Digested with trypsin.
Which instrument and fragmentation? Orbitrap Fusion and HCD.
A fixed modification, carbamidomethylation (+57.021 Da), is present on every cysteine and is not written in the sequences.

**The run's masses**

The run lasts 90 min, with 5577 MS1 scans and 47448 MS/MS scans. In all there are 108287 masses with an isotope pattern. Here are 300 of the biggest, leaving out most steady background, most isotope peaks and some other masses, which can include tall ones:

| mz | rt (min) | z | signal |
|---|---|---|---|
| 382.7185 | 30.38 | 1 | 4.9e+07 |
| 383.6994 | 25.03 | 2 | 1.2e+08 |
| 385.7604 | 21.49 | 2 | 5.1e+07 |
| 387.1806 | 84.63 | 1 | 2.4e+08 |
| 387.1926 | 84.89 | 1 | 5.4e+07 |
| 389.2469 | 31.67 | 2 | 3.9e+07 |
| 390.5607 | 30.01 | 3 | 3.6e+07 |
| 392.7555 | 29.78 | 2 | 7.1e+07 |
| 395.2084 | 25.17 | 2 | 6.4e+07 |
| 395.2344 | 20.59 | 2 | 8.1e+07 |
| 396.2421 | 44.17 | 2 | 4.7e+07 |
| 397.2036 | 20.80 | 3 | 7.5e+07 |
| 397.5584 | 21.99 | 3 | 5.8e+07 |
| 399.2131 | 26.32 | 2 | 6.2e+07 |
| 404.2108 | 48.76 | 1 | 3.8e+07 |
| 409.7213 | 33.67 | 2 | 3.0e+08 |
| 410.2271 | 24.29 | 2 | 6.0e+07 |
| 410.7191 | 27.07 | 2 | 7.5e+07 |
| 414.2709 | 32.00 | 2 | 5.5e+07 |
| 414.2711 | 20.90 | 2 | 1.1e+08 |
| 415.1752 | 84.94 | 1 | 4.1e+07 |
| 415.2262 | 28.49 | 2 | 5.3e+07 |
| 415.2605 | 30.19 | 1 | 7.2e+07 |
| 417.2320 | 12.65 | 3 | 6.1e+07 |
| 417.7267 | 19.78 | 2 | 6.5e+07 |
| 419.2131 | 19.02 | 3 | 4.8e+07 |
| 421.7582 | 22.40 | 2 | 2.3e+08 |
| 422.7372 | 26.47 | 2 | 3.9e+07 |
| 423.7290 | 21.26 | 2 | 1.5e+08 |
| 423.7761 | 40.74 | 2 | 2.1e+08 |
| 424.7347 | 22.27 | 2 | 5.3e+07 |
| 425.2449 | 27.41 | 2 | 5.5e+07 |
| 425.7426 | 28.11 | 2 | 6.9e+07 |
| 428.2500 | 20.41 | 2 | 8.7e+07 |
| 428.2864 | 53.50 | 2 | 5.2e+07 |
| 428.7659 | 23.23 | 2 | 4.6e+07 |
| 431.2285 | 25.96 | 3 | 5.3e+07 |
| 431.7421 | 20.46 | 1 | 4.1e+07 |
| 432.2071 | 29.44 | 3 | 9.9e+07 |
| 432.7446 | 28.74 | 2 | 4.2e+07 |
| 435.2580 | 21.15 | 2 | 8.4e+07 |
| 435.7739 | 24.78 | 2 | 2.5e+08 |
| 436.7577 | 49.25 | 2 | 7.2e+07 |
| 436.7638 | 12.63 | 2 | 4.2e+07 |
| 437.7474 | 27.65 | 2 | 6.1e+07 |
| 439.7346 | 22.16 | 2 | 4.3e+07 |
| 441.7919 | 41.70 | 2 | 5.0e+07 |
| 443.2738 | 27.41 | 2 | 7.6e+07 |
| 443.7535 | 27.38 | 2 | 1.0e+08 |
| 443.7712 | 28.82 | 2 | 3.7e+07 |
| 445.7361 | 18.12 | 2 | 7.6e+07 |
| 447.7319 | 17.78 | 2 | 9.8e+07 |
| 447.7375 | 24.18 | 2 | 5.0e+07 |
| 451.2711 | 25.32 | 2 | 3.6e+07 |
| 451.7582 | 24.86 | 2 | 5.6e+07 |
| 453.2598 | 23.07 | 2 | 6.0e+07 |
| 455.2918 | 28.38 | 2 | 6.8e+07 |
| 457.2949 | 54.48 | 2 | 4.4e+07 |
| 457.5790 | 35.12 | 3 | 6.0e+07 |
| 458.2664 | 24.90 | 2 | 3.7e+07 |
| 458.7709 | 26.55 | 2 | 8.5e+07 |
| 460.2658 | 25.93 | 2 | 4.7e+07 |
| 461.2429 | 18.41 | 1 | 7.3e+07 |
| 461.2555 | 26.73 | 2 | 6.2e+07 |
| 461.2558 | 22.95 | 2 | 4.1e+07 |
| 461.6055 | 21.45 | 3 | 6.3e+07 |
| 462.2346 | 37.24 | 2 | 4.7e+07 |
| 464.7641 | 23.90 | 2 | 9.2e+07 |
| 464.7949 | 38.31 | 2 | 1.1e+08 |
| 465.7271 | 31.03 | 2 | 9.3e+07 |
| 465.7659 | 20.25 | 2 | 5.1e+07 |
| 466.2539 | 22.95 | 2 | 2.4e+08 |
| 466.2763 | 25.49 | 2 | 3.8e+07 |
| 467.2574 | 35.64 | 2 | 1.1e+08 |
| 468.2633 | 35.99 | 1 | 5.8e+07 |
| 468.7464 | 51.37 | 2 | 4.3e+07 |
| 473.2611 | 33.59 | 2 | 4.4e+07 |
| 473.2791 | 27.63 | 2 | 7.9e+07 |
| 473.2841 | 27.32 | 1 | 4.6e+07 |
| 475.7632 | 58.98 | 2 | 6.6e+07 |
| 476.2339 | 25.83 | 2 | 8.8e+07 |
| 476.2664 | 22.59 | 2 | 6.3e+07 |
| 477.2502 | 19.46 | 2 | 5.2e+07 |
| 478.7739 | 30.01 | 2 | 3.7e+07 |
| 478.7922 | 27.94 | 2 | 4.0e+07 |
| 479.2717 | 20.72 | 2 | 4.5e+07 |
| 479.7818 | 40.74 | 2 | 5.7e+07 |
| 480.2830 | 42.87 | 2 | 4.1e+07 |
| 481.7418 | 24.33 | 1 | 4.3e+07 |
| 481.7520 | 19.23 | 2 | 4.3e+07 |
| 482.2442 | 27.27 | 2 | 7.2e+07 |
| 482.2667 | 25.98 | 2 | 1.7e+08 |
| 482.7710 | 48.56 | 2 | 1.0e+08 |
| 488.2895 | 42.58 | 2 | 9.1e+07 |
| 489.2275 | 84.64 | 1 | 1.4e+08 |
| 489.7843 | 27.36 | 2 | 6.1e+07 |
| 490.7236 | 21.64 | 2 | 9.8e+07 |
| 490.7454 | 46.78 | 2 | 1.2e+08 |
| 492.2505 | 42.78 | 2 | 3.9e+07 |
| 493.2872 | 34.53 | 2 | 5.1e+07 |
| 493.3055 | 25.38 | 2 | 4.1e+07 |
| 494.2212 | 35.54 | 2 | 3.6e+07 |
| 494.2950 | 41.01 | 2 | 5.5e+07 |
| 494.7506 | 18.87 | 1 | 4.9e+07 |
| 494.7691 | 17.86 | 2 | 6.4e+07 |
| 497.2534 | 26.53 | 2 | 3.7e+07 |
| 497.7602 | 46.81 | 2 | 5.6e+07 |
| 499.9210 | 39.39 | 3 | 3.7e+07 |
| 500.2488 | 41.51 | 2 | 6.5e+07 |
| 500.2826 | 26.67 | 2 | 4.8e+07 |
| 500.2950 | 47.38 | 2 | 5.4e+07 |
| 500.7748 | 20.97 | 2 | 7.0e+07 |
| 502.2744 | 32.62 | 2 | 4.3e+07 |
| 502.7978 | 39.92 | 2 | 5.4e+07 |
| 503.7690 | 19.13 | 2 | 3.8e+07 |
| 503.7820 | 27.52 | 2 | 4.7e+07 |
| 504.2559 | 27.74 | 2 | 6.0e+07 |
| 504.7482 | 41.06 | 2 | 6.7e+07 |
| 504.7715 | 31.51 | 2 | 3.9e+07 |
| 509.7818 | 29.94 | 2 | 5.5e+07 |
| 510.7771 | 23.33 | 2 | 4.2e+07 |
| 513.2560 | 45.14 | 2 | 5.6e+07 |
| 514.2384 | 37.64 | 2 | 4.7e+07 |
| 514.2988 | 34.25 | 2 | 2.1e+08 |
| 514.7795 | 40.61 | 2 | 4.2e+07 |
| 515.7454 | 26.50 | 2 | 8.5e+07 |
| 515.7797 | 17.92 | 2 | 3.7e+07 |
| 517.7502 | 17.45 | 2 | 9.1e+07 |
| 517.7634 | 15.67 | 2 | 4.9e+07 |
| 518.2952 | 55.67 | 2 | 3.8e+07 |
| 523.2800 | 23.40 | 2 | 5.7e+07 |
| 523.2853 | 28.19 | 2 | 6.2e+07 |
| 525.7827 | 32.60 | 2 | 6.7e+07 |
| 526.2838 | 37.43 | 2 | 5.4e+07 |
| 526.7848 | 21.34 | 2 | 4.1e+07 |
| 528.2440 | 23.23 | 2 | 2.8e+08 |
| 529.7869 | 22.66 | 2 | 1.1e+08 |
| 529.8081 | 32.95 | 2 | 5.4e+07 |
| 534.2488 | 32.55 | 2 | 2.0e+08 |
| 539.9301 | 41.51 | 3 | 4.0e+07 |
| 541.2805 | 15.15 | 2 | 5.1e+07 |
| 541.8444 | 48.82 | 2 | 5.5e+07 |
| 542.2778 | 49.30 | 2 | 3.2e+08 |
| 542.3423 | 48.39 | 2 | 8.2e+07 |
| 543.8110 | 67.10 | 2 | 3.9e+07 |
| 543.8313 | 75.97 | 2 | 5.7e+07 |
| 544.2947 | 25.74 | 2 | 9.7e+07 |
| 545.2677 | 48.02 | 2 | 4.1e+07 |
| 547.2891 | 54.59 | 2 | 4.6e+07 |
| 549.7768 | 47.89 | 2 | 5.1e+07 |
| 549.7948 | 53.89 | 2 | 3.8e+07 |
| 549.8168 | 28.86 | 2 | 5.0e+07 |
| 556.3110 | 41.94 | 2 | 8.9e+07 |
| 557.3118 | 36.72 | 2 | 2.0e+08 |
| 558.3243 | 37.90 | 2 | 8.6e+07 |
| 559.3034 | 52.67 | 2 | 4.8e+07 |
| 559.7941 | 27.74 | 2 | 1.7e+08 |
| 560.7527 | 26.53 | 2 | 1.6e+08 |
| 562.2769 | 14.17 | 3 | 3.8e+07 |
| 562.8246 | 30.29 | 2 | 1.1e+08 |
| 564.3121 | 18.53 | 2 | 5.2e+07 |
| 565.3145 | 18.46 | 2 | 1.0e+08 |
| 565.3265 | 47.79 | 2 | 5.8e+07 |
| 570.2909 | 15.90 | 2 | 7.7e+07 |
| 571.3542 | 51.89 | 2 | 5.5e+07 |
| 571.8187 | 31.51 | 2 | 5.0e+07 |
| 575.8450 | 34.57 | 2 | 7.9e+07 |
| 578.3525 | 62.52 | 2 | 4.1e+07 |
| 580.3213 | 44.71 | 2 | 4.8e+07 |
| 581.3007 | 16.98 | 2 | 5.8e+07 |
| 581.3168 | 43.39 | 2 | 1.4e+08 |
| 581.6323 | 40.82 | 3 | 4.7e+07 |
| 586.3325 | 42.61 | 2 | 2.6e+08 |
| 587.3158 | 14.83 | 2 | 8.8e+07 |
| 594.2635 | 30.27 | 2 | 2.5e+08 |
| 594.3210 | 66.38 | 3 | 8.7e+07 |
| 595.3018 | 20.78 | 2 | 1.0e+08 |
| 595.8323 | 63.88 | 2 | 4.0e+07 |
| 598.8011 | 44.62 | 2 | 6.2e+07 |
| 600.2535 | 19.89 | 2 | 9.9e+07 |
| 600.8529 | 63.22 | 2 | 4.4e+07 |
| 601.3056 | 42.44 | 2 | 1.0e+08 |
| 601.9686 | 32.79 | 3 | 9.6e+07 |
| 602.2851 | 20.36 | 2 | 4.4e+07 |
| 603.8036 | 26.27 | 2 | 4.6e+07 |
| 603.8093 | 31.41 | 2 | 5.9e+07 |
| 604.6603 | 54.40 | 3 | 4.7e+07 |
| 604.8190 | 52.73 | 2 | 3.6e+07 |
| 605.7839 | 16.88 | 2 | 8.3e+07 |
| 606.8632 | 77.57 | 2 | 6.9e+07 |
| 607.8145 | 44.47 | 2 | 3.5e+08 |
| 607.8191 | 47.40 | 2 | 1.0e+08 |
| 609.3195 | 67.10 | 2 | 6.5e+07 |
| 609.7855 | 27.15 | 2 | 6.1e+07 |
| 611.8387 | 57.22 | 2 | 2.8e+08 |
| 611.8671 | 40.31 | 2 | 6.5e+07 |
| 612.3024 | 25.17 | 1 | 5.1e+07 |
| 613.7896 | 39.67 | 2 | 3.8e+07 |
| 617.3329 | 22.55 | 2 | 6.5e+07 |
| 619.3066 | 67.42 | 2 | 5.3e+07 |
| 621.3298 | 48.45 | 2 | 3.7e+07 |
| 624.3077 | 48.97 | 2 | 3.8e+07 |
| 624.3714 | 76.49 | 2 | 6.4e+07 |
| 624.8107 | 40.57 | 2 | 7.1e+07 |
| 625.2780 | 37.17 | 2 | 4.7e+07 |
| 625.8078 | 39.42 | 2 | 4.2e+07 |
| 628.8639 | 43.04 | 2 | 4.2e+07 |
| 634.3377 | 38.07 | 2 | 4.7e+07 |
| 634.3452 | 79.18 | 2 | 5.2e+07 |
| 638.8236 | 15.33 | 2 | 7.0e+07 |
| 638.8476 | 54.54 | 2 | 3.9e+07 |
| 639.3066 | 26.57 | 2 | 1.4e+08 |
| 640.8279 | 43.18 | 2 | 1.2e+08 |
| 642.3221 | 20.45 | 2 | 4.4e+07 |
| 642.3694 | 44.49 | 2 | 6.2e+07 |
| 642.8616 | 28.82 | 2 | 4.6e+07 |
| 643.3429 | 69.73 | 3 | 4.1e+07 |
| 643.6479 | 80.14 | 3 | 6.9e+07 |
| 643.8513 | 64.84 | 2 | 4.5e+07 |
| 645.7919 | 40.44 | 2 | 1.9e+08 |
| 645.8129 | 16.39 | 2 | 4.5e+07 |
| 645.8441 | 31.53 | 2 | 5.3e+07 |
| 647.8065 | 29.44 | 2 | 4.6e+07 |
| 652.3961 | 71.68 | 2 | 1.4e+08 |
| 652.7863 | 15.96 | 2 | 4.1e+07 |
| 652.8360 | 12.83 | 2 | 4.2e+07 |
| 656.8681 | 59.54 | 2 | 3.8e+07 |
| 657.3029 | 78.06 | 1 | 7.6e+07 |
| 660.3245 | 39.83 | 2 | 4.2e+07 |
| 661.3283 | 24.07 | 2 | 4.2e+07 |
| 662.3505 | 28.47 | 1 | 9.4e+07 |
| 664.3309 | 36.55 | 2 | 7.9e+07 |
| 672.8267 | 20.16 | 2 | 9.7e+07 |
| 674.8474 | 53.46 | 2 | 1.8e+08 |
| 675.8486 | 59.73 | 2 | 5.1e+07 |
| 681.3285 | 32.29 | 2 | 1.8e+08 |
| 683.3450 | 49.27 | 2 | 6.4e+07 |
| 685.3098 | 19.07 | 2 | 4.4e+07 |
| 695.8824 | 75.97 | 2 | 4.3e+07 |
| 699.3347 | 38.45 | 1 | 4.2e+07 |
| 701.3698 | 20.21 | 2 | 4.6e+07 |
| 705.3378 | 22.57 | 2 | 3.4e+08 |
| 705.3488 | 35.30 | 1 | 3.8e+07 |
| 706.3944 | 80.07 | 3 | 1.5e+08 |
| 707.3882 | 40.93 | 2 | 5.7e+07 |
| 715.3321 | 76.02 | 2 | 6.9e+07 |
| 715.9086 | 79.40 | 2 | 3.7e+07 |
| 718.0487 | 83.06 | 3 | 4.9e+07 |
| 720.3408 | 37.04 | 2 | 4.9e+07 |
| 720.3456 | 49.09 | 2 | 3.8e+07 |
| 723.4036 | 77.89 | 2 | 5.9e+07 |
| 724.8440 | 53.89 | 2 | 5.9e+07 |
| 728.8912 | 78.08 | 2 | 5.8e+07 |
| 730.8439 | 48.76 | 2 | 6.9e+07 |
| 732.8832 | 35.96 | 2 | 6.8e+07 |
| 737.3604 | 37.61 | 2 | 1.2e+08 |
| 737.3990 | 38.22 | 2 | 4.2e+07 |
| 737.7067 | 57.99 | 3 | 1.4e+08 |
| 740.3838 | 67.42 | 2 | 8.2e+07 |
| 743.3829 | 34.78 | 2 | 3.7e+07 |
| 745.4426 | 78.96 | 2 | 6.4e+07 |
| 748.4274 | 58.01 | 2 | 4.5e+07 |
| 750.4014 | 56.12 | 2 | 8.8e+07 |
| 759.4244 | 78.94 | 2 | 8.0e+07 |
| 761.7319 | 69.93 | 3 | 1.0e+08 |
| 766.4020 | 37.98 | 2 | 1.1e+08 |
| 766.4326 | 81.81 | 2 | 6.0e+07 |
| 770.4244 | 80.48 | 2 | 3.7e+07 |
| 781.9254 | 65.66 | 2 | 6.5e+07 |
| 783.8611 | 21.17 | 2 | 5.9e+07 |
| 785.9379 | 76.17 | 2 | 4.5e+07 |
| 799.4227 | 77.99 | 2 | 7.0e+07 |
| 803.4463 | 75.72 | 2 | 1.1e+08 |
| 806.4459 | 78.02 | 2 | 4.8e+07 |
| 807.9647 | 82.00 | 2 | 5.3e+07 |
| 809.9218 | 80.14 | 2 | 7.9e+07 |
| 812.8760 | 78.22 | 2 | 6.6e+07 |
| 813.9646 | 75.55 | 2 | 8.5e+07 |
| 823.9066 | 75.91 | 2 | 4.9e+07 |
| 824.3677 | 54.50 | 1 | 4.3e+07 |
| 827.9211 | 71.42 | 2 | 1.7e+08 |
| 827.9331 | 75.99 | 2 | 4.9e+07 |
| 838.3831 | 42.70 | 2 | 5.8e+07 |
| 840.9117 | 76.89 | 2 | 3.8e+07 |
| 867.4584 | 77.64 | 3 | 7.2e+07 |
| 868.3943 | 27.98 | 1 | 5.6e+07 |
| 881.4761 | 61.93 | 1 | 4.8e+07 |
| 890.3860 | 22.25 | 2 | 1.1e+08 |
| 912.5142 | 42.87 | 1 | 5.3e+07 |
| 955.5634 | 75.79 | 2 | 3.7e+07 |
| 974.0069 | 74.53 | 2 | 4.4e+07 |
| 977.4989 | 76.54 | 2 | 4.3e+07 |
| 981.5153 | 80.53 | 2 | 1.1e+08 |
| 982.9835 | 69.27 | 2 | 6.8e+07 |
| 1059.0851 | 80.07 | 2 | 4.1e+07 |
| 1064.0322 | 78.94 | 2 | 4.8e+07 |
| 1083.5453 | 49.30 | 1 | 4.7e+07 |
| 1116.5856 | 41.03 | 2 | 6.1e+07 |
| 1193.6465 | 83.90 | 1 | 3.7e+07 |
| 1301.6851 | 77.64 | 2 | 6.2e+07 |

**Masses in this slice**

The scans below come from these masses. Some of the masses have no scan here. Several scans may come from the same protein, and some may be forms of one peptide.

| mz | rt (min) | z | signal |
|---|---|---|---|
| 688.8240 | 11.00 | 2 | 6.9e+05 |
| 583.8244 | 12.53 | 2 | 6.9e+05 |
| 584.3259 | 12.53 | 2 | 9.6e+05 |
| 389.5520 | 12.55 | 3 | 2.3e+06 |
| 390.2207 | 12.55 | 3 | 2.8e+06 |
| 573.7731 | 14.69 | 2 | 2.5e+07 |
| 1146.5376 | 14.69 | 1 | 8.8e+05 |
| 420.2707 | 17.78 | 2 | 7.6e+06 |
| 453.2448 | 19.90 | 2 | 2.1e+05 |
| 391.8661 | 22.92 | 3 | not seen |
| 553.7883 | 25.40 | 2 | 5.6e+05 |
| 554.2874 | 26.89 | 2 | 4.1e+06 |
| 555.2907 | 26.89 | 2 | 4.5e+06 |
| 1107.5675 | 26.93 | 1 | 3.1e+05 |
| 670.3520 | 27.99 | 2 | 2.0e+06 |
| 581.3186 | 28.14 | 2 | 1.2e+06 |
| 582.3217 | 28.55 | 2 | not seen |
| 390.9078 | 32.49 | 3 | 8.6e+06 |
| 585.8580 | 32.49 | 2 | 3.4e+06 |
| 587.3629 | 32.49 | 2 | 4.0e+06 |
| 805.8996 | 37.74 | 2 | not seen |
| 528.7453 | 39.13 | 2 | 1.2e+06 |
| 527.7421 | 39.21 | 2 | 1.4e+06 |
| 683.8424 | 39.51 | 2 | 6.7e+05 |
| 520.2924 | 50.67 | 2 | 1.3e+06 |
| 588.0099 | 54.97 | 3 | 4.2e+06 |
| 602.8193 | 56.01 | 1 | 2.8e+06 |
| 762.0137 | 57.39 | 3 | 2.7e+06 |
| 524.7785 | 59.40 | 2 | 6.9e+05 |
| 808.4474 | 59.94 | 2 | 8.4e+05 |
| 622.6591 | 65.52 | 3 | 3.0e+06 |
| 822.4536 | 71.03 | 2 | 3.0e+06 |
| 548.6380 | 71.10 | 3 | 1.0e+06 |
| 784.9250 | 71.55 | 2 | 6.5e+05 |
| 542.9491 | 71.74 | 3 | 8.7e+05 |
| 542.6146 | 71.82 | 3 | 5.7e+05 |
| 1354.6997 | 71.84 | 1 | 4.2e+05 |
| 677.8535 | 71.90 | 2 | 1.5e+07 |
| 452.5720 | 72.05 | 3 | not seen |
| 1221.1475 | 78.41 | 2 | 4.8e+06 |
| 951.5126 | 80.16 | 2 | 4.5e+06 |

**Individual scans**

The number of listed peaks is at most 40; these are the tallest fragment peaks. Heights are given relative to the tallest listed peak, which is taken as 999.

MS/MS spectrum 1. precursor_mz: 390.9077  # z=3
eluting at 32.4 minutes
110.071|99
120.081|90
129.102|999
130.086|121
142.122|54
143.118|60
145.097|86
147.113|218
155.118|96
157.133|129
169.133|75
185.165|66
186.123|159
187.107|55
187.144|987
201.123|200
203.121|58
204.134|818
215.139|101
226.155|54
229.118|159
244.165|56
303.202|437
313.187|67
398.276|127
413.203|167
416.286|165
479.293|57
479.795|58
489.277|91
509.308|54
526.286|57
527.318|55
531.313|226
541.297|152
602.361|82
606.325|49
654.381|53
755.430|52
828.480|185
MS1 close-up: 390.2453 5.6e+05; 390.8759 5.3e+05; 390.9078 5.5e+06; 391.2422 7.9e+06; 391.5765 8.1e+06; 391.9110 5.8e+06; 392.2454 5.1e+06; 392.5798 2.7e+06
Marked peaks: {"y1-H2O": 129.102, "y1-NH3": 130.086, "y1": 147.113, "y2-H2O": 186.123, "y2-NH3": 187.107, "a2": 187.144, "int. SL": 201.123, "y2": 204.134, "b2": 215.139, "int. KP": 226.155, "int. LD": 229.118, "y3": 303.202, "int. KPS": 313.187, "y4-H2O": 398.276, "int. PSLD": 413.203, "y4": 416.286, "b5-H2O": 509.308, "int. PSLDL": 526.286, "b5": 527.318, "y5": 531.313, "b7": 755.430, "y8": 828.480}
Proposed peptides:
1. TLKPSLDLVGK	99%

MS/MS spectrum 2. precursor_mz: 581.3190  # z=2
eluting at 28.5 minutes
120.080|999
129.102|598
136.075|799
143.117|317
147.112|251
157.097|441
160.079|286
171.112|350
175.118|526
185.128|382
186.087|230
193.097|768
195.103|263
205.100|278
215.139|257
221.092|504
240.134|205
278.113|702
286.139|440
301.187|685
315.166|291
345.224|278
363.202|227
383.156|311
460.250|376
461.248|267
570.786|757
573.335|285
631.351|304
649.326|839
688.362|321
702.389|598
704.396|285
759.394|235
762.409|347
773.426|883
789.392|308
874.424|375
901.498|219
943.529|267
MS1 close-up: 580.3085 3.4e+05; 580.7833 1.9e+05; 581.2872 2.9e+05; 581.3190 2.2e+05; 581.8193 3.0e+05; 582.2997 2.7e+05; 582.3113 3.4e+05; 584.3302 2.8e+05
Marked peaks: {"a2": 129.102, "b2": 157.097, "y1": 175.118, "b3": 286.139, "y5": 461.248, "y7": 649.326, "y8": 762.409}
Proposed peptides:
1. GVELLSTGGTAR as its M+1 isotope	90%
Protein: Bifunctional purine biosynthesis protein PurH (purH, P15639)

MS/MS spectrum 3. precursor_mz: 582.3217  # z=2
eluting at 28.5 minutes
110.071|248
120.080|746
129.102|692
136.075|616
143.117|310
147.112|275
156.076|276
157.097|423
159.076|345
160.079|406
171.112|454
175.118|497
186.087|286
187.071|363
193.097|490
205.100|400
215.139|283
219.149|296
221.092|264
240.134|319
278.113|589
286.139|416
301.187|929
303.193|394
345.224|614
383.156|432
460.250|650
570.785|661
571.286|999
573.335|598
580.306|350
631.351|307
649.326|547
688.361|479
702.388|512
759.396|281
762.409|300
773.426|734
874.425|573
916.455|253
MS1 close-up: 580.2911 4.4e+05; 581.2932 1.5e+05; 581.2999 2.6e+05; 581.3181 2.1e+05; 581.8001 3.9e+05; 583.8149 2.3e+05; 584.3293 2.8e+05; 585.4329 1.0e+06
Marked peaks: {"y1": 175.118, "int. ADV": 286.139, "b4": 460.250, "b5-H2O": 571.286, "y5": 573.335, "b6": 702.388, "b7": 773.426}
Proposed peptides:
1. M(ox)KAIEIADVR as its M+2 isotope	95%

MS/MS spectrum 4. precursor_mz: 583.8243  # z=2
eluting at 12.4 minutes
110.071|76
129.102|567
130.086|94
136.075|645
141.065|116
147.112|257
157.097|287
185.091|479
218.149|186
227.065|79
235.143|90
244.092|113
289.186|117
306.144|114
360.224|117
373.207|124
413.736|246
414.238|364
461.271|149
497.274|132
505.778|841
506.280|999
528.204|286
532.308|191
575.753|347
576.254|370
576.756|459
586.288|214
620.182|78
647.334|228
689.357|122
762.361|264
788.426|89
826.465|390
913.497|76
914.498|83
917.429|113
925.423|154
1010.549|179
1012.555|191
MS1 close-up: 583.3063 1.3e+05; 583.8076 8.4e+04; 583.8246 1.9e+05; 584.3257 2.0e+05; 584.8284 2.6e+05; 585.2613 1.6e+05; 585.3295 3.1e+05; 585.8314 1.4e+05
Marked peaks: {"a2": 129.102, "y1-NH3": 130.086, "y1": 147.112, "b2": 157.097, "y3": 373.207, "y7 2+": 413.736, "y9 2+": 505.778, "y9 2+ isotope": 506.280, "y7": 826.465, "y8": 913.497, "y8 isotope": 914.498, "y9": 1010.549}
Proposed peptides:
1. GVPSPVKEPEK	99%

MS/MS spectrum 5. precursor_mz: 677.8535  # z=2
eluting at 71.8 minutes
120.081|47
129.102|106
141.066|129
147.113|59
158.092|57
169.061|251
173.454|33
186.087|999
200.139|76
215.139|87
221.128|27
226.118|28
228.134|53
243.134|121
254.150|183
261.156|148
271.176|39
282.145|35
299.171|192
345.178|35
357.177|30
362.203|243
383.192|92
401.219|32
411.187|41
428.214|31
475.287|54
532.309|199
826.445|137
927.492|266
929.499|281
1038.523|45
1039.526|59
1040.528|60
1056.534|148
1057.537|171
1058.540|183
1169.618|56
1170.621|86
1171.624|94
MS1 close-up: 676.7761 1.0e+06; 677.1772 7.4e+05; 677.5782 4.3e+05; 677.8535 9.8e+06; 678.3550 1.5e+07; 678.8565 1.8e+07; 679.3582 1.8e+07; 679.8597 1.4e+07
Marked peaks: {"Imm-F": 120.081, "y1-H2O": 129.102, "y1": 147.113, "a2": 158.092, "b2-NH3": 169.061, "b2": 186.087, "int. NL-CO": 200.139, "int. LT": 215.139, "int. NL": 228.134, "int. LE": 243.134, "y2": 261.156, "a3": 271.176, "b3-NH3": 282.145, "b3": 299.171, "y3-NH3": 345.178, "int. NLE": 357.177, "y3": 362.203, "b4-NH3": 411.187, "b4": 428.214, "y4": 475.287, "y5": 532.309, "y7": 826.445, "y8": 927.492, "y9-H2O": 1038.523, "y9": 1056.534, "y9 isotope": 1057.537, "y9 2nd isotope": 1058.540, "y10": 1169.618}
Proposed peptides:
1. ANLETFFGLTNK	99%

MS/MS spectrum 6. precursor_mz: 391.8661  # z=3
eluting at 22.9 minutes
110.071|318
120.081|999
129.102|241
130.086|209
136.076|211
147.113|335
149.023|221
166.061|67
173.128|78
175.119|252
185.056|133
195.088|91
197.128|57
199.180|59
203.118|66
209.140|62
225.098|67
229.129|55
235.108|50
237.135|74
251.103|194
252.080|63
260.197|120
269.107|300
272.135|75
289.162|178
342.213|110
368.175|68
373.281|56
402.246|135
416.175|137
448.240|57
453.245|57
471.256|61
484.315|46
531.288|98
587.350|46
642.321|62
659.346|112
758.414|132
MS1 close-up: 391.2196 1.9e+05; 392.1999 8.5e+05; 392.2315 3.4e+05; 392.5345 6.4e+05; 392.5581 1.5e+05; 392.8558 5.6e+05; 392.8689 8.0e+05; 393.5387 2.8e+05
Marked peaks: {"Imm-H": 110.071, "Imm-F": 120.081, "y1": 175.119, "int. HV-CO": 209.140, "int. HV": 237.135, "int. MH": 269.107, "y2-NH3": 272.135, "y2": 289.162, "int. MHV": 368.175, "y3": 402.246, "b3": 416.175, "y7 2+": 448.240, "y4": 531.288, "y5-NH3": 642.321, "y5": 659.346, "y6": 758.414}
Proposed peptides:
1. FMHVQELNR	99%

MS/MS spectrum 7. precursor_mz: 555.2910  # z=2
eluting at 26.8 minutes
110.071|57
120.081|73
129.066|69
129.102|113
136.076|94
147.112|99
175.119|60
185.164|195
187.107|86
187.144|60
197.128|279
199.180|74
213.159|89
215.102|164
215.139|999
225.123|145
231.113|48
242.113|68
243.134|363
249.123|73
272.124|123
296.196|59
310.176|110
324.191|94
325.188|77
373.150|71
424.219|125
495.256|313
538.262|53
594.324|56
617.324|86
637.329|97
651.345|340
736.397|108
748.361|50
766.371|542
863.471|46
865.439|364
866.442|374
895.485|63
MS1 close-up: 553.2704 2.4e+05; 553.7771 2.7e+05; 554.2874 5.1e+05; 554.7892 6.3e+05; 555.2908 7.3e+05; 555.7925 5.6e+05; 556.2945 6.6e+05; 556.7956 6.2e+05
Marked peaks: {"y1-H2O": 129.102, "Imm-Y": 136.076, "y1": 147.112, "int. IV-CO": 185.164, "int. VD-CO": 187.107, "int. IV": 213.159, "int. VD": 215.102, "a2": 215.139, "b2-H2O": 225.123, "b2": 243.134, "int. VDG": 272.124, "y2": 310.176, "b3-H2O": 324.191, "y3": 424.219, "y4": 495.256, "y5": 594.324, "y6": 651.345, "y7-H2O": 748.361, "y7": 766.371, "y8": 865.439, "y8 isotope": 866.442}
Proposed peptides:
1. EIVDGVANYK as its M+2 isotope	99%

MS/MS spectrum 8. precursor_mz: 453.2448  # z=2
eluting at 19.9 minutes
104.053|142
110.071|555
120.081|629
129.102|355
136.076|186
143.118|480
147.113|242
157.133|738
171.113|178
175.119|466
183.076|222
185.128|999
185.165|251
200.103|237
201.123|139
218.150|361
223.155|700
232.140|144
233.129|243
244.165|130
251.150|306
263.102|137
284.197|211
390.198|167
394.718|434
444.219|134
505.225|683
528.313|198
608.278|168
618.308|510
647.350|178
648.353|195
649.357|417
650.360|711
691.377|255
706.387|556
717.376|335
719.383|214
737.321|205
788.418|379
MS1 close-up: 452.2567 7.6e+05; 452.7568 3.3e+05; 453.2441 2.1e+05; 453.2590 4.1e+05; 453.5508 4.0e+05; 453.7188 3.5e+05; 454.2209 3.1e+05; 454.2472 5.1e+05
Marked peaks: {"Imm-F": 120.081, "y1": 175.119, "b2-NH3": 183.076, "b2": 200.103, "y5": 649.357, "y6": 706.387}
Proposed peptides:
1. AQGVEFVR	90%

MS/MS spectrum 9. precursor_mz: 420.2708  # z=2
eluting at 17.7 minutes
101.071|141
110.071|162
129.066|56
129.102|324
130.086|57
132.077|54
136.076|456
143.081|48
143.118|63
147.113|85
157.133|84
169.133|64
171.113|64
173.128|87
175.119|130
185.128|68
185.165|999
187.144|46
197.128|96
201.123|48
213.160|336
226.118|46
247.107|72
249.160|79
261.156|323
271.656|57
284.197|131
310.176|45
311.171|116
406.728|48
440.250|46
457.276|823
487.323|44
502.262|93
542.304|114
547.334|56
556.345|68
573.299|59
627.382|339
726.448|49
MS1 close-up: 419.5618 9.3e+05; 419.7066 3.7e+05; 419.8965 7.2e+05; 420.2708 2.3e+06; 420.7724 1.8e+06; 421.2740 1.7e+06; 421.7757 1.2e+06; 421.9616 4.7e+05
Marked peaks: {"y1-H2O": 129.102, "y1-NH3": 130.086, "int. VA-CO": 143.118, "y1": 147.113, "int. VP-CO": 169.133, "int. VA": 171.113, "a2": 185.165, "int. VP": 197.128, "b2": 213.160, "y2": 261.156, "b3": 284.197, "int. PVN": 311.171, "y4-NH3": 440.250, "y4": 457.276, "y5": 556.345, "y6": 627.382, "y7": 726.448}
Proposed peptides:
1. LVAVPVNK	99%

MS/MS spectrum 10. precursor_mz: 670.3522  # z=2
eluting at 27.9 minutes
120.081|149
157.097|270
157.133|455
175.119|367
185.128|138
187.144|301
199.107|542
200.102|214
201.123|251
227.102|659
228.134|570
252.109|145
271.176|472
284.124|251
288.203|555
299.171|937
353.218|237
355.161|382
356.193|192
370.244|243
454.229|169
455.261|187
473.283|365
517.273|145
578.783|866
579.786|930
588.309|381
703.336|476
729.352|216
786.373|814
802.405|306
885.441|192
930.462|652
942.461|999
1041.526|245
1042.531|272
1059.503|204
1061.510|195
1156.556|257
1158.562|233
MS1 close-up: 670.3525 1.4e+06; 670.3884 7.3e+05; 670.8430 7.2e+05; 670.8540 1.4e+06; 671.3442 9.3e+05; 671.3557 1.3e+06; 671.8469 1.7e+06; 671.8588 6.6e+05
Marked peaks: {"b2": 157.097, "y1": 175.119, "int. GAA": 200.102, "b3": 228.134, "y2-NH3": 271.176, "y2": 288.203, "b4": 299.171, "b6": 455.261, "y4": 517.273, "y6": 729.352, "y7": 786.373, "y8": 885.441, "y9": 942.461, "y10": 1041.526, "y10 isotope": 1042.531}
Proposed peptides:
1. VGAAVGVGPDNDLR	99%

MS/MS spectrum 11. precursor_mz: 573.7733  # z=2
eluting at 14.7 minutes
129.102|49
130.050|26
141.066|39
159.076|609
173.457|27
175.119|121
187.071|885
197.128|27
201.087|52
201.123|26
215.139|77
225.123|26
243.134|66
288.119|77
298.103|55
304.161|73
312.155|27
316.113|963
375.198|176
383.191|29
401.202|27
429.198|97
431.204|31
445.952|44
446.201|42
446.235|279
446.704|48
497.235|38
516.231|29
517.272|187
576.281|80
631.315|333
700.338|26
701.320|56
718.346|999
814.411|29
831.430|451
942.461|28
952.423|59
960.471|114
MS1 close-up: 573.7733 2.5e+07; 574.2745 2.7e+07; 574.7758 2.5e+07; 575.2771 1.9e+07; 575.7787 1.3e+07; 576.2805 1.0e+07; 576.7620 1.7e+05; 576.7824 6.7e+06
Marked peaks: {"a2": 159.076, "y1": 175.119, "b2": 187.071, "int. AE": 201.087, "int. LS": 201.123, "int. EL-CO": 215.139, "int. EL-H2O": 225.123, "int. EL": 243.134, "a3": 288.119, "b3-H2O": 298.103, "y2": 304.161, "b3": 316.113, "y3": 375.198, "a4": 401.202, "b4": 429.198, "y4": 446.235, "b5": 516.231, "y5": 517.272, "y6": 631.315, "y7-H2O": 700.338, "y7": 718.346, "y8-NH3": 814.411, "y8": 831.430, "y9-H2O": 942.461, "y9": 960.471}
Proposed peptides:
1. DAELSNAAAER	99%

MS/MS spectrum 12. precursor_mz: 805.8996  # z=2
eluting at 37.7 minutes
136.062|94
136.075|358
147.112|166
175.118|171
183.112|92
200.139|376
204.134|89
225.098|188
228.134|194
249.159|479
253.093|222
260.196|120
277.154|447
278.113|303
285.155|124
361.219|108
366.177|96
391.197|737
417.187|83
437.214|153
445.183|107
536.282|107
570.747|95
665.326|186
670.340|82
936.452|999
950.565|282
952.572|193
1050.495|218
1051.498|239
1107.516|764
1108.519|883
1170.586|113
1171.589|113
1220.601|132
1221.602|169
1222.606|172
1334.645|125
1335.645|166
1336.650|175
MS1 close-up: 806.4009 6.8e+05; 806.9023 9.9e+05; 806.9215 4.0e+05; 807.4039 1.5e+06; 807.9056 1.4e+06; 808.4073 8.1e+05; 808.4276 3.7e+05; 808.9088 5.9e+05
Marked peaks: {"Imm-Y": 136.075, "y1": 175.118, "int. NI-CO": 200.139, "int. NI": 228.134, "a2": 249.159, "b2": 277.154, "int. YN": 278.113, "int. NIG": 285.155, "y3": 361.219, "b3": 391.197, "y8": 936.452, "y9": 1050.495, "y9 isotope": 1051.498, "y10": 1107.516, "y10 isotope": 1108.519, "y11": 1220.601, "y11 isotope": 1221.602, "y11 2nd isotope": 1222.606, "y12": 1334.645, "y12 isotope": 1335.645, "y12 2nd isotope": 1336.650}
Proposed peptides:
1. IYNIGNPSNNYSVR	99%

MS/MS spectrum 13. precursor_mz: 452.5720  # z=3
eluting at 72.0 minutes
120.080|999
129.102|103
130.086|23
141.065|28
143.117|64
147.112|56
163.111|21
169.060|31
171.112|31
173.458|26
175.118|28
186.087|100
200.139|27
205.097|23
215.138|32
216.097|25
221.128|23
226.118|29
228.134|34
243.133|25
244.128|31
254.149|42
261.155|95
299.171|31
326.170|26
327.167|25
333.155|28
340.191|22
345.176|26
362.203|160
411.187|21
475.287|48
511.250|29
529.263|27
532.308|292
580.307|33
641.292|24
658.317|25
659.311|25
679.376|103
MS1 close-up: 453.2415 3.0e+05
Marked peaks: {"Imm-F": 120.080, "y1-H2O": 129.102, "y1-NH3": 130.086, "int. GL-CO": 143.117, "y1": 147.112, "b2-NH3": 169.060, "int. GL": 171.112, "b2": 186.087, "int. NL-CO": 200.139, "int. FG": 205.097, "int. LT": 215.138, "int. TN": 216.097, "int. NL": 228.134, "int. LE": 243.133, "y2-NH3": 244.128, "y2": 261.155, "b3": 299.171, "y6 2+": 340.191, "y3-NH3": 345.176, "y3": 362.203, "b4-NH3": 411.187, "y4": 475.287, "b5-H2O": 511.250, "b5": 529.263, "y5": 532.308, "b6-H2O": 658.317, "y6": 679.376}
Proposed peptides:
1. ANLETFFGLTNK as its M+1 isotope	99%

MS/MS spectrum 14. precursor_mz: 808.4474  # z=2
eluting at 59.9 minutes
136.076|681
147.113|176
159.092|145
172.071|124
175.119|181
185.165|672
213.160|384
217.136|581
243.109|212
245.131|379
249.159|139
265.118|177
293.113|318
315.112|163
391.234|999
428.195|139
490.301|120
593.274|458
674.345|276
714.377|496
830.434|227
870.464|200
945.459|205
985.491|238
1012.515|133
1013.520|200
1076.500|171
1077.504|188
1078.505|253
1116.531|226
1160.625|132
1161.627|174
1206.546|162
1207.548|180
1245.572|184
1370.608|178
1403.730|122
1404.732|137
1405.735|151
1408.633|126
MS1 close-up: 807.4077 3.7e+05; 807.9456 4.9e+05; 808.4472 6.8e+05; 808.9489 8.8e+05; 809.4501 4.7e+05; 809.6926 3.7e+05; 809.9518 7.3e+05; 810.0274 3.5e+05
Marked peaks: {"y1": 147.113, "a2": 185.165, "b2": 213.160, "int. NGA": 243.109, "y3": 391.234, "y4": 490.301, "y10": 1160.625, "y10 isotope": 1161.627}
Proposed peptides:
1. VINGATDVNQLVPFK as its M+1 isotope	85%
2. other	15%

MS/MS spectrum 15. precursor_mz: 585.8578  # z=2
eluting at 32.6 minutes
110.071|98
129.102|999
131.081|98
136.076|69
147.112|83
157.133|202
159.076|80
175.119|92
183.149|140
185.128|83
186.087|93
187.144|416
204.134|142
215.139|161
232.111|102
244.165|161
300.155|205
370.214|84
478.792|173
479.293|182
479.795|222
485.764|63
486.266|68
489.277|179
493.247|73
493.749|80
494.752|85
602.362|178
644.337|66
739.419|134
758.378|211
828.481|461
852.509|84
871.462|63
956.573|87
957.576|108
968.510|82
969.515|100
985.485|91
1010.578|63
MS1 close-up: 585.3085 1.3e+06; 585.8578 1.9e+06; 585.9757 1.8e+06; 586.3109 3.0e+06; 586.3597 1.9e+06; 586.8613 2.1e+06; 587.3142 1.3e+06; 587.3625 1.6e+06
The same neutral mass as scan 1, in a different charge state and at about the same time. Shared peaks include scan 1's b2, y1, y2 and y8.
Marked peaks: {"y1-H2O": 129.102, "y1": 147.112, "a2": 187.144, "y2": 204.134, "b2": 215.139, "y9 2+": 478.792, "y9 2+ isotope": 479.293, "y8": 828.481, "y9": 956.573}
Proposed peptides:
1. TLKPSLDLVGK	90%

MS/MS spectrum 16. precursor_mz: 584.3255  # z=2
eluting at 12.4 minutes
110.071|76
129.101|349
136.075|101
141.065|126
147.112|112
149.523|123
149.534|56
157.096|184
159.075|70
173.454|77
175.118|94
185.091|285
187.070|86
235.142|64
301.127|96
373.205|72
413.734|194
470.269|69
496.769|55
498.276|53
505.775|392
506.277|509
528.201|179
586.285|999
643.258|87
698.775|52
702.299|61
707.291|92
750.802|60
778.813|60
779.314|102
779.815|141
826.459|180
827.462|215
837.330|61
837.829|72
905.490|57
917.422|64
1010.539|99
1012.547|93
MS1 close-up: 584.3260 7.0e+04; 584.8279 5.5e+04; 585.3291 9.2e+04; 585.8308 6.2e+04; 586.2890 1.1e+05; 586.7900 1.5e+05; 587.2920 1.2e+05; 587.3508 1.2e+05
Marked peaks: {"a2": 129.101, "y1": 147.112, "b2": 157.096, "y3": 373.205, "y7 2+": 413.734, "y9-H2O 2+": 496.769, "y9 2+": 505.775, "y9 2+ isotope": 506.277, "y7": 826.459, "y7 isotope": 827.462, "y9": 1010.539}
Proposed peptides:
1. GVPSPVKEPEK as its M+1 isotope	60%
2. other	40%

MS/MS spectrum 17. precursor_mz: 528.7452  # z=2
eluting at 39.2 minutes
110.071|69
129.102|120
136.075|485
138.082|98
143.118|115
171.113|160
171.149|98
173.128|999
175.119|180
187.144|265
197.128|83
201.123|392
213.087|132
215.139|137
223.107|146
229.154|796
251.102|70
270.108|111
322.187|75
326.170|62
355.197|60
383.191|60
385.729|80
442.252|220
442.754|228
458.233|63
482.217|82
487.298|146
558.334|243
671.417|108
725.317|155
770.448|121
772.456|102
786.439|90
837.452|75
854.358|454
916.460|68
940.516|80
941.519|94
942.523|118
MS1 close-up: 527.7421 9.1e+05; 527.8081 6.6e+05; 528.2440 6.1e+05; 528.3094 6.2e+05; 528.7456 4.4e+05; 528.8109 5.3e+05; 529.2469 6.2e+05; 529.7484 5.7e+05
Marked peaks: {"a2": 173.128, "y1": 175.119, "b2": 201.123, "y2": 322.187, "y3": 482.217, "y5": 725.317, "y6": 854.358}
Proposed peptides:
1. TVEGWCFR as its M+2 isotope	99%

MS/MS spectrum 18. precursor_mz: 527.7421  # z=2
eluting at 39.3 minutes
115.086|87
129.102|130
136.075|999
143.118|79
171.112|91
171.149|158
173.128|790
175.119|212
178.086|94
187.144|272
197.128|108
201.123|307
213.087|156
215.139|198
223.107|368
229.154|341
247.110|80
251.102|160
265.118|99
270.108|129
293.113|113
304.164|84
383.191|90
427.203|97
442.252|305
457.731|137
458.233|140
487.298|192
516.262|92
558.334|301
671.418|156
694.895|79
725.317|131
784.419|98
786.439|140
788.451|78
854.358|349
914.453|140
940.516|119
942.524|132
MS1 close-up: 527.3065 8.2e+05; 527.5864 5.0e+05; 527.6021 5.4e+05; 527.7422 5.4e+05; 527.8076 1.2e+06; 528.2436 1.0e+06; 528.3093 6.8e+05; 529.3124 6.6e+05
Marked peaks: {"a2": 173.128, "y1": 175.119, "b2": 201.123, "y5": 725.317, "y6": 854.358}
Proposed peptides:
1. TVEGWCFR	90%

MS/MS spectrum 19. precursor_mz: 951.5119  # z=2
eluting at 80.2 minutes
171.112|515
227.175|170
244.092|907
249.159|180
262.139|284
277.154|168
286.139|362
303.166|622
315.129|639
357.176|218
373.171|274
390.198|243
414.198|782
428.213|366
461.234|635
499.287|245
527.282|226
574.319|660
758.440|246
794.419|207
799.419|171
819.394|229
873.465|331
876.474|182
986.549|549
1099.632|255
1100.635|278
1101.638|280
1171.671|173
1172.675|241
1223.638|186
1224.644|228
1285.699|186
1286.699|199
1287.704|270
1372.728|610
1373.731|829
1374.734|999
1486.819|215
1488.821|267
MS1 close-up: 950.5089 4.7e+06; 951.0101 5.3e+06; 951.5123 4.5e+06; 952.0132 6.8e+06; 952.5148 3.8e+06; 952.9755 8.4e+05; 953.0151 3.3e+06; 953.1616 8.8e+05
Marked peaks: {"b2": 171.112, "int. IL": 227.175, "int. DQ": 244.092, "y2": 262.139, "b3": 286.139, "int. ADQ": 315.129, "int. DQI": 357.176, "y3-NH3": 373.171, "y3": 390.198, "b4": 414.198, "int. ADQI": 428.213, "y4": 461.234, "a5": 499.287, "b5": 527.282, "y5": 574.319, "y7": 758.440, "y8": 873.465, "y9": 986.549, "y10": 1099.632, "y10 isotope": 1100.635, "y10 2nd isotope": 1101.638, "y12": 1285.699, "y12 isotope": 1286.699, "y12 2nd isotope": 1287.704, "y13": 1372.728, "y13 isotope": 1373.731, "y13 2nd isotope": 1374.734}
Proposed peptides:
1. VADQISDAILDAILAQDK as its M+3 isotope	99%

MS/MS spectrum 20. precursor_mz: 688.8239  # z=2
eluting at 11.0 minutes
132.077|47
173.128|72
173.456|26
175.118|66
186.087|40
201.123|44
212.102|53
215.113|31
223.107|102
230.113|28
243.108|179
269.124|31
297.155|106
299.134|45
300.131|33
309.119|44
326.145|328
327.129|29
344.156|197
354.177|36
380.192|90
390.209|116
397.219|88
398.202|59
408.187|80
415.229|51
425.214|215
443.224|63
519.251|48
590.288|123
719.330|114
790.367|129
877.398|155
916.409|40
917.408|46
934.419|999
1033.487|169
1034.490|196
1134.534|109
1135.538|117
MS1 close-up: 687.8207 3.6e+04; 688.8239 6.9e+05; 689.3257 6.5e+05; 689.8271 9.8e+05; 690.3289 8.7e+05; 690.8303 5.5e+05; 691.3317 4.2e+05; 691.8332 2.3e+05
Marked peaks: {"int. TV-CO": 173.128, "y1": 175.118, "int. GQ": 186.087, "int. TV": 201.123, "int. QT-H2O": 212.102, "a3": 215.113, "int. QT": 230.113, "b3": 243.108, "b4-H2O": 326.145, "b4-NH3": 327.129, "b4": 344.156, "y3": 390.209, "a5": 415.229, "b5-H2O": 425.214, "b5": 443.224, "y4": 519.251, "y5": 590.288, "y6": 719.330, "y7": 790.367, "y8": 877.398, "y9-H2O": 916.409, "y9-H2O isotope": 917.408, "y9": 934.419, "y10": 1033.487, "y10 isotope": 1034.490, "y11": 1134.534, "y11 isotope": 1135.538}
Proposed peptides:
1. GGQTVGSAEAESQR	99%

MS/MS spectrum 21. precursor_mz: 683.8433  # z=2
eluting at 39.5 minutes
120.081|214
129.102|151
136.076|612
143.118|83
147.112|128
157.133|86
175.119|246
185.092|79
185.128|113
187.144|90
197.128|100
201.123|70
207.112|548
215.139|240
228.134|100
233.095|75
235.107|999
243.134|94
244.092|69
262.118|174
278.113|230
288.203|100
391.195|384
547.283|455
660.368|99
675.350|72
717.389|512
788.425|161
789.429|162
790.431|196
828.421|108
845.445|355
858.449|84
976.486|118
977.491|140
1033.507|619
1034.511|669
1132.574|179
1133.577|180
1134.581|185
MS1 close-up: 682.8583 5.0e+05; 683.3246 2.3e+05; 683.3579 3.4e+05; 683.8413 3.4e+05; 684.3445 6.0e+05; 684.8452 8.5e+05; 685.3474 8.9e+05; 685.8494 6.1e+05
Marked peaks: {"Imm-Y": 136.076, "y1": 175.119, "a2": 207.112, "int. AVG": 228.134, "b2": 235.107, "b4": 391.195, "y5": 547.283, "y6": 660.368, "y7": 717.389, "y8-NH3": 828.421, "y8": 845.445, "b10": 976.486, "b10 isotope": 977.491, "y10": 1033.507, "y10 isotope": 1034.511, "y11": 1132.574, "y11 isotope": 1133.577, "y11 2nd isotope": 1134.581}
Proposed peptides:
1. YAVGMQGIGVSER	99%

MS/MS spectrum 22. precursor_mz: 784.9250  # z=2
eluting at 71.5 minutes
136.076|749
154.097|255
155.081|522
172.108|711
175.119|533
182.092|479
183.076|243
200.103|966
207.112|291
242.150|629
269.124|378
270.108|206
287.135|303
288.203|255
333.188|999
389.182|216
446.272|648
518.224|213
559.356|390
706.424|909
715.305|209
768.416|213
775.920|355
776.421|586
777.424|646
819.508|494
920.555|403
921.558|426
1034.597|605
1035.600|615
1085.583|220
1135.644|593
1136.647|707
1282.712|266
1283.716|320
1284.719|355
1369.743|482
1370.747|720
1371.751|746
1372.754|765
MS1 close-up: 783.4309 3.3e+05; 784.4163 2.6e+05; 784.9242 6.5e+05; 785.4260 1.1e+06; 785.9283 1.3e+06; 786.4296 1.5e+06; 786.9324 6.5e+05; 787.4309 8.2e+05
Marked peaks: {"a2": 172.108, "y1": 175.119, "b2-H2O": 182.092, "b2-NH3": 183.076, "b2": 200.103, "b3-H2O": 269.124, "b3-NH3": 270.108, "b3": 287.135, "y3": 333.188, "y4": 446.272, "b5-NH3": 518.224, "y5": 559.356, "y6": 706.424, "prec-H2O 2+": 775.920, "prec-H2O 2+ isotope": 776.421, "y7": 819.508, "y8": 920.555, "y8 isotope": 921.558, "y9": 1034.597, "y9 isotope": 1035.600, "y10": 1135.644, "y10 isotope": 1136.647, "y11": 1282.712, "y11 isotope": 1283.716, "y11 2nd isotope": 1284.719, "y12": 1369.743, "y12 isotope": 1370.747, "y12 2nd isotope": 1371.751, "y12 3rd isotope": 1372.754}
Proposed peptides:
1. QASFTNTIFIIGTR	99%

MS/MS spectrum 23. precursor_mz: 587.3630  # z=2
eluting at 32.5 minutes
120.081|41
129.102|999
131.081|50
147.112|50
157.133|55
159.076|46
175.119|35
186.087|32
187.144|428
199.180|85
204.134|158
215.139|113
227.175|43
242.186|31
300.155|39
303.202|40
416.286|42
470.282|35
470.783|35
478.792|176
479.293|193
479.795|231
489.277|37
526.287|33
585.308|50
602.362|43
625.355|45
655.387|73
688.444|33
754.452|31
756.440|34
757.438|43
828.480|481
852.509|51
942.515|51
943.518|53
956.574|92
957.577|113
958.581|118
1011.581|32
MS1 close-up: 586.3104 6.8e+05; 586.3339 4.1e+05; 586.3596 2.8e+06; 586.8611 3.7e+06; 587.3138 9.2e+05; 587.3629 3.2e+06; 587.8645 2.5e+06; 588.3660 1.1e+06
Marked peaks: {"y1-H2O": 129.102, "y1": 147.112, "a2": 187.144, "y2": 204.134, "b2": 215.139, "y3": 303.202, "y4": 416.286, "y9-NH3 2+": 470.282, "y9-NH3 2+ isotope": 470.783, "y9 2+": 478.792, "y9 2+ isotope": 479.293, "y9 2+ 2nd isotope": 479.795, "int. PSLDL": 526.287, "int. PSLDLV": 625.355, "y8": 828.480, "y9": 956.574, "y9 isotope": 957.577, "y9 2nd isotope": 958.581}
Proposed peptides:
1. TLKPSLDLVGK as its M+3 isotope	99%

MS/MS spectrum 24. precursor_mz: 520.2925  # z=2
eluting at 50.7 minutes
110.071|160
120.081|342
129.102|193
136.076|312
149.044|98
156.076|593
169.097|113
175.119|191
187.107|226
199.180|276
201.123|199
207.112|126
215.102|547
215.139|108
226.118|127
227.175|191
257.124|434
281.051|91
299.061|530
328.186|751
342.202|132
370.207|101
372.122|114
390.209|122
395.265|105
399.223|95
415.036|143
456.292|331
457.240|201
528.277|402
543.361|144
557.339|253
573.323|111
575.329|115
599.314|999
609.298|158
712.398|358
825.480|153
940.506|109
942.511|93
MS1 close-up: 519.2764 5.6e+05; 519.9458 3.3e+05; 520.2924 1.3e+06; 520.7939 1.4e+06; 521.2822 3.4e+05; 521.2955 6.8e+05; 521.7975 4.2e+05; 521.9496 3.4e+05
Marked peaks: {"Imm-H": 110.071, "y1": 156.076, "a2": 187.107, "int. LL-CO": 199.180, "int. SL": 201.123, "b2": 215.102, "int. LT": 215.139, "int. LL": 227.175, "y2": 257.124, "b3": 328.186, "int. DLL": 342.202, "y3": 370.207, "y4": 457.240, "y5": 528.277, "y6": 599.314, "y7": 712.398, "y8": 825.480, "y9": 940.506}
Proposed peptides:
1. VDLLAASLTH	99%

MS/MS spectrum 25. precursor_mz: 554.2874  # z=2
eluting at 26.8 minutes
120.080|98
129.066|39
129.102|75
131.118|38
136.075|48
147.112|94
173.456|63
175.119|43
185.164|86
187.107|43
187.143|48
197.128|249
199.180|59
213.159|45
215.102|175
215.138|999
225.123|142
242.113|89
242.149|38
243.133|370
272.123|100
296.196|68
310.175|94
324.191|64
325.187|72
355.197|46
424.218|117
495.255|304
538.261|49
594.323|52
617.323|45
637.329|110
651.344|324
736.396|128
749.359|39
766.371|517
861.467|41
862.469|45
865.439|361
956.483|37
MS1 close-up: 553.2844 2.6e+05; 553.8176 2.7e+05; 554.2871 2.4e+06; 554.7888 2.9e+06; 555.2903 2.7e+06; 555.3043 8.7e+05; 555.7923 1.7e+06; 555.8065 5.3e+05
Marked peaks: {"y1-H2O": 129.102, "Imm-Y": 136.075, "y1": 147.112, "int. IV-CO": 185.164, "int. VD-CO": 187.107, "int. IV": 213.159, "int. VD": 215.102, "a2": 215.138, "b2-H2O": 225.123, "b2": 243.133, "int. VDG": 272.123, "y2": 310.175, "b3-H2O": 324.191, "y3": 424.218, "y4": 495.255, "y5": 594.323, "y6": 651.344, "y7": 766.371, "y8": 865.439}
Proposed peptides:
1. EIVDGVANYK	99%

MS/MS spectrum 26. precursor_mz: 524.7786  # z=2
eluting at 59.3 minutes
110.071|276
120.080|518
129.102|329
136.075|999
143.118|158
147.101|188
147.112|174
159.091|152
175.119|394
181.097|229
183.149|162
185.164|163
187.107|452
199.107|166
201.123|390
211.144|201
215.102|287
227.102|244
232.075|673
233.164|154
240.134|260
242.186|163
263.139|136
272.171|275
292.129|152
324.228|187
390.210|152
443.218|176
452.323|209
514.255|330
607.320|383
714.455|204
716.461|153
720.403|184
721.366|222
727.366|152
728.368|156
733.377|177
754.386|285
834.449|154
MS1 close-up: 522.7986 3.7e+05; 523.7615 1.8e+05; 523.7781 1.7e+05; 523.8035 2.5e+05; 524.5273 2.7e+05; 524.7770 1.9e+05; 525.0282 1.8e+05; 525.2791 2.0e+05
Marked peaks: {"y1": 175.119, "a2": 187.107, "b2": 215.102, "y4": 390.210, "y7": 721.366, "b7-H2O": 728.368, "y8": 834.449}
Proposed peptides:
1. DVLSMISAGR	50%
2. other	50%

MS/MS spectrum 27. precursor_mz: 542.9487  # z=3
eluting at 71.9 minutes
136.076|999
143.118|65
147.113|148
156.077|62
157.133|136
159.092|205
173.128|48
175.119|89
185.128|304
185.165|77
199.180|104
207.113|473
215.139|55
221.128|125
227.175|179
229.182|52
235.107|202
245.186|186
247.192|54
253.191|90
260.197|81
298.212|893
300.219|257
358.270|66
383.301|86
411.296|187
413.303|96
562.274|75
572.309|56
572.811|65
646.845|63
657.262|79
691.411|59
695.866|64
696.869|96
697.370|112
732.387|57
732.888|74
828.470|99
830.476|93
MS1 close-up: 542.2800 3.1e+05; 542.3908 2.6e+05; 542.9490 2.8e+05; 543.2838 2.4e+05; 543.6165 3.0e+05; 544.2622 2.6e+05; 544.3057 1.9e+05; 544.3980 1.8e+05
Marked peaks: {"Imm-Y": 136.076, "y1": 147.113, "Imm-W": 159.092, "a2": 207.113, "b2": 235.107, "y2": 260.197, "y6": 691.411, "y11 2+": 695.866, "y7": 828.470}
Proposed peptides:
1. YATFWQHFGQVLK as its M+2 isotope	75%
2. other	25%

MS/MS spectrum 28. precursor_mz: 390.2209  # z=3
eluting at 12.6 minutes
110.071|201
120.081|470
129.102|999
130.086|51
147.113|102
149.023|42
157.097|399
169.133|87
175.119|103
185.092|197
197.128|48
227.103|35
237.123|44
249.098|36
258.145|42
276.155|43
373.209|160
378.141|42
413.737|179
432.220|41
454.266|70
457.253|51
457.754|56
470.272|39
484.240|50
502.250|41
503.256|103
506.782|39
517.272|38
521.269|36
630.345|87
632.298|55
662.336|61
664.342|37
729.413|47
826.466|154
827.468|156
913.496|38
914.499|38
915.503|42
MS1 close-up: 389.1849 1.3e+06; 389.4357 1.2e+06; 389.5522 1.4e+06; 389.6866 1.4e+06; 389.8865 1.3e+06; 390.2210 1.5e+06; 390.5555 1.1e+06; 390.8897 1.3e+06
Marked peaks: {"a2": 129.102, "y1-NH3": 130.086, "y1": 147.113, "b2": 157.097, "int. VP-CO": 169.133, "int. PS": 185.092, "int. VP": 197.128, "int. EP": 227.103, "y2-H2O": 258.145, "y2": 276.155, "y3": 373.209, "y7 2+": 413.737, "int. PVKE": 454.266, "y8 2+": 457.253, "y8 2+ isotope": 457.754, "y4-H2O": 484.240, "y4": 502.250, "y4 isotope": 503.256, "y5": 630.345, "y6": 729.413, "y7": 826.466, "y7 isotope": 827.468, "y8": 913.496, "y8 isotope": 914.499, "y8 2nd isotope": 915.503}
Proposed peptides:
1. GVPSPVKEPEK as its M+2 isotope	99%

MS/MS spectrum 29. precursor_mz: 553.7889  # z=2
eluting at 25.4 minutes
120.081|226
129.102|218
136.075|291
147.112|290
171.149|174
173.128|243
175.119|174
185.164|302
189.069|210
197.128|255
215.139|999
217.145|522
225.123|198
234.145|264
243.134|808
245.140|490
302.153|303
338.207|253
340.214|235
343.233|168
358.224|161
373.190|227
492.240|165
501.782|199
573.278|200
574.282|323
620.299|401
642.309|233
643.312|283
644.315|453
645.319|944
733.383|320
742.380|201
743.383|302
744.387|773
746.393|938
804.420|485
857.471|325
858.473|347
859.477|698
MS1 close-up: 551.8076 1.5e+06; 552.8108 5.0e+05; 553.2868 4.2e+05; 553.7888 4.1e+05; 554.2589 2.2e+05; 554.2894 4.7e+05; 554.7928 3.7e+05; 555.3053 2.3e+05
Marked peaks: {"y1": 175.119, "b2": 189.069, "b3": 302.153, "b4": 373.190, "y4": 492.240, "y5": 620.299, "y6": 733.383, "y7": 804.420}
Proposed peptides:
1. GMIAIQTSER as its M+1 isotope	99%

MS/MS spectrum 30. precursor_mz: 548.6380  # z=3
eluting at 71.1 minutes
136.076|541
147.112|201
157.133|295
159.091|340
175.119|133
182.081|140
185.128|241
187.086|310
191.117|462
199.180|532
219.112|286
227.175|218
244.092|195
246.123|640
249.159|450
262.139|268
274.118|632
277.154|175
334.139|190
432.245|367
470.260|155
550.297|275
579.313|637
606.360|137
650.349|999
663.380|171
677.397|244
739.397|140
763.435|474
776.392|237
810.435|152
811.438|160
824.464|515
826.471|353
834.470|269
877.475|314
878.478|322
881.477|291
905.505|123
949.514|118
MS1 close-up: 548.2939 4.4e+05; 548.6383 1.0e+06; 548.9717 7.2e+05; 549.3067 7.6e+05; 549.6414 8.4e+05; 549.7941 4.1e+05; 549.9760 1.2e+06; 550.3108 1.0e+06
Marked peaks: {"y1": 147.112, "int. AL-CO": 157.133, "int. AL": 185.128, "int. AF-CO": 191.117, "a2": 199.180, "int. AF": 219.112, "b2": 227.175, "int. NE": 244.092, "y2": 262.139, "y4": 432.245, "b4": 470.260, "y5": 579.313, "y6": 650.349, "b7": 739.397, "y7": 763.435, "b8": 810.435, "y8": 834.470, "b9": 881.477, "y9": 905.505}
Proposed peptides:
1. IINEPTAAALAFGLDK	99%

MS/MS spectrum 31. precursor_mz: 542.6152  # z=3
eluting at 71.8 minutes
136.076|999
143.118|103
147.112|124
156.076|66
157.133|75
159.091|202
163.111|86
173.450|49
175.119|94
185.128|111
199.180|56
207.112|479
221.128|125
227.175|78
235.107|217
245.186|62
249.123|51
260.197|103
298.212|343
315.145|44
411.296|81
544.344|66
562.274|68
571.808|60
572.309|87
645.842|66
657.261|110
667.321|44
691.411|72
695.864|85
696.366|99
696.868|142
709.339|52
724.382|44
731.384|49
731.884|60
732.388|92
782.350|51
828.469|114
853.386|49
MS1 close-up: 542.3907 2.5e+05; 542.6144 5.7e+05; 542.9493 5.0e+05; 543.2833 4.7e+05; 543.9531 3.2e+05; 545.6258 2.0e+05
Marked peaks: {"Imm-Y": 136.076, "y1": 147.112, "Imm-W": 159.091, "a2": 207.112, "int. TF-CO": 221.128, "b2": 235.107, "int. TF": 249.123, "y2": 260.197, "int. WQ": 315.145, "y5": 544.344, "y9 2+": 571.808, "y9 2+ isotope": 572.309, "y6": 691.411, "y11 2+": 695.864, "y11 2+ isotope": 696.366, "y11 2+ 2nd isotope": 696.868, "y12 2+": 731.384, "y12 2+ isotope": 731.884, "y12 2+ 2nd isotope": 732.388, "y7": 828.469}
Proposed peptides:
1. YATFWQHFGQVLK as its M+1 isotope	99%

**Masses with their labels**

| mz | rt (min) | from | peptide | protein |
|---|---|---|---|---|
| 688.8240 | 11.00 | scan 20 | GGQTVGSAEAESQR | - |
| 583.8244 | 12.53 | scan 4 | GVPSPVKEPEK | - |
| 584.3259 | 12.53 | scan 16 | GVPSPVKEPEK as its M+1 isotope (uncertain) | - |
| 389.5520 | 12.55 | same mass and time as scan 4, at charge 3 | GVPSPVKEPEK | - |
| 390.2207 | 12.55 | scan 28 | GVPSPVKEPEK as its M+2 isotope | - |
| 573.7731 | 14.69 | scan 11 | DAELSNAAAER | - |
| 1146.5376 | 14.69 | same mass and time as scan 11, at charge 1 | DAELSNAAAER | - |
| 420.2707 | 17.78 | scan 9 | LVAVPVNK | - |
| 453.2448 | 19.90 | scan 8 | AQGVEFVR | - |
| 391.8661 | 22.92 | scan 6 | FMHVQELNR | - |
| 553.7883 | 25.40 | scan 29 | GMIAIQTSER as its M+1 isotope | - |
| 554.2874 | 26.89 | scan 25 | EIVDGVANYK | - |
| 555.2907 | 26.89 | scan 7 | EIVDGVANYK as its M+2 isotope | - |
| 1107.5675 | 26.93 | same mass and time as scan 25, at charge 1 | EIVDGVANYK | - |
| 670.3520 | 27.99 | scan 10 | VGAAVGVGPDNDLR | - |
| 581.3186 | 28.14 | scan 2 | GVELLSTGGTAR as its M+1 isotope | purH |
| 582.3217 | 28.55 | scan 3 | M(ox)KAIEIADVR as its M+2 isotope | - |
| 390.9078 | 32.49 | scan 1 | TLKPSLDLVGK | - |
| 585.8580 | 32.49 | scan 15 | TLKPSLDLVGK | - |
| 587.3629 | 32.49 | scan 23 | TLKPSLDLVGK as its M+3 isotope | - |
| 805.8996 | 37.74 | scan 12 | IYNIGNPSNNYSVR | - |
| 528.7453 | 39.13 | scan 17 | TVEGWCFR as its M+2 isotope | - |
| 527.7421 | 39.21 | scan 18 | TVEGWCFR | - |
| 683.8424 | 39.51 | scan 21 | YAVGMQGIGVSER | - |
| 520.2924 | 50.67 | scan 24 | VDLLAASLTH | - |
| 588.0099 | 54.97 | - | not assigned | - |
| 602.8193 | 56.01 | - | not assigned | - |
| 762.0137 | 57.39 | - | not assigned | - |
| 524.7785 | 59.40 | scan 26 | DVLSMISAGR (uncertain) | - |
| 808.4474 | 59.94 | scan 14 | VINGATDVNQLVPFK as its M+1 isotope | - |
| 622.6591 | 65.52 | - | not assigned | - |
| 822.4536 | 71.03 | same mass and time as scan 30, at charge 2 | IINEPTAAALAFGLDK | - |
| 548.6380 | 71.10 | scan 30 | IINEPTAAALAFGLDK | - |
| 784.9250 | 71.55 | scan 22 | QASFTNTIFIIGTR | - |
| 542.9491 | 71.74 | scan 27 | YATFWQHFGQVLK as its M+2 isotope (uncertain) | - |
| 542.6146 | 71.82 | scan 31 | YATFWQHFGQVLK as its M+1 isotope | - |
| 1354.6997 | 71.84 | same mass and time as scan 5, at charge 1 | ANLETFFGLTNK | - |
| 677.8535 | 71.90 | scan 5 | ANLETFFGLTNK | - |
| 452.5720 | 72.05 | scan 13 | ANLETFFGLTNK as its M+1 isotope | - |
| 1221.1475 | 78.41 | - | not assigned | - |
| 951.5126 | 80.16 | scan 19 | VADQISDAILDAILAQDK as its M+3 isotope | - |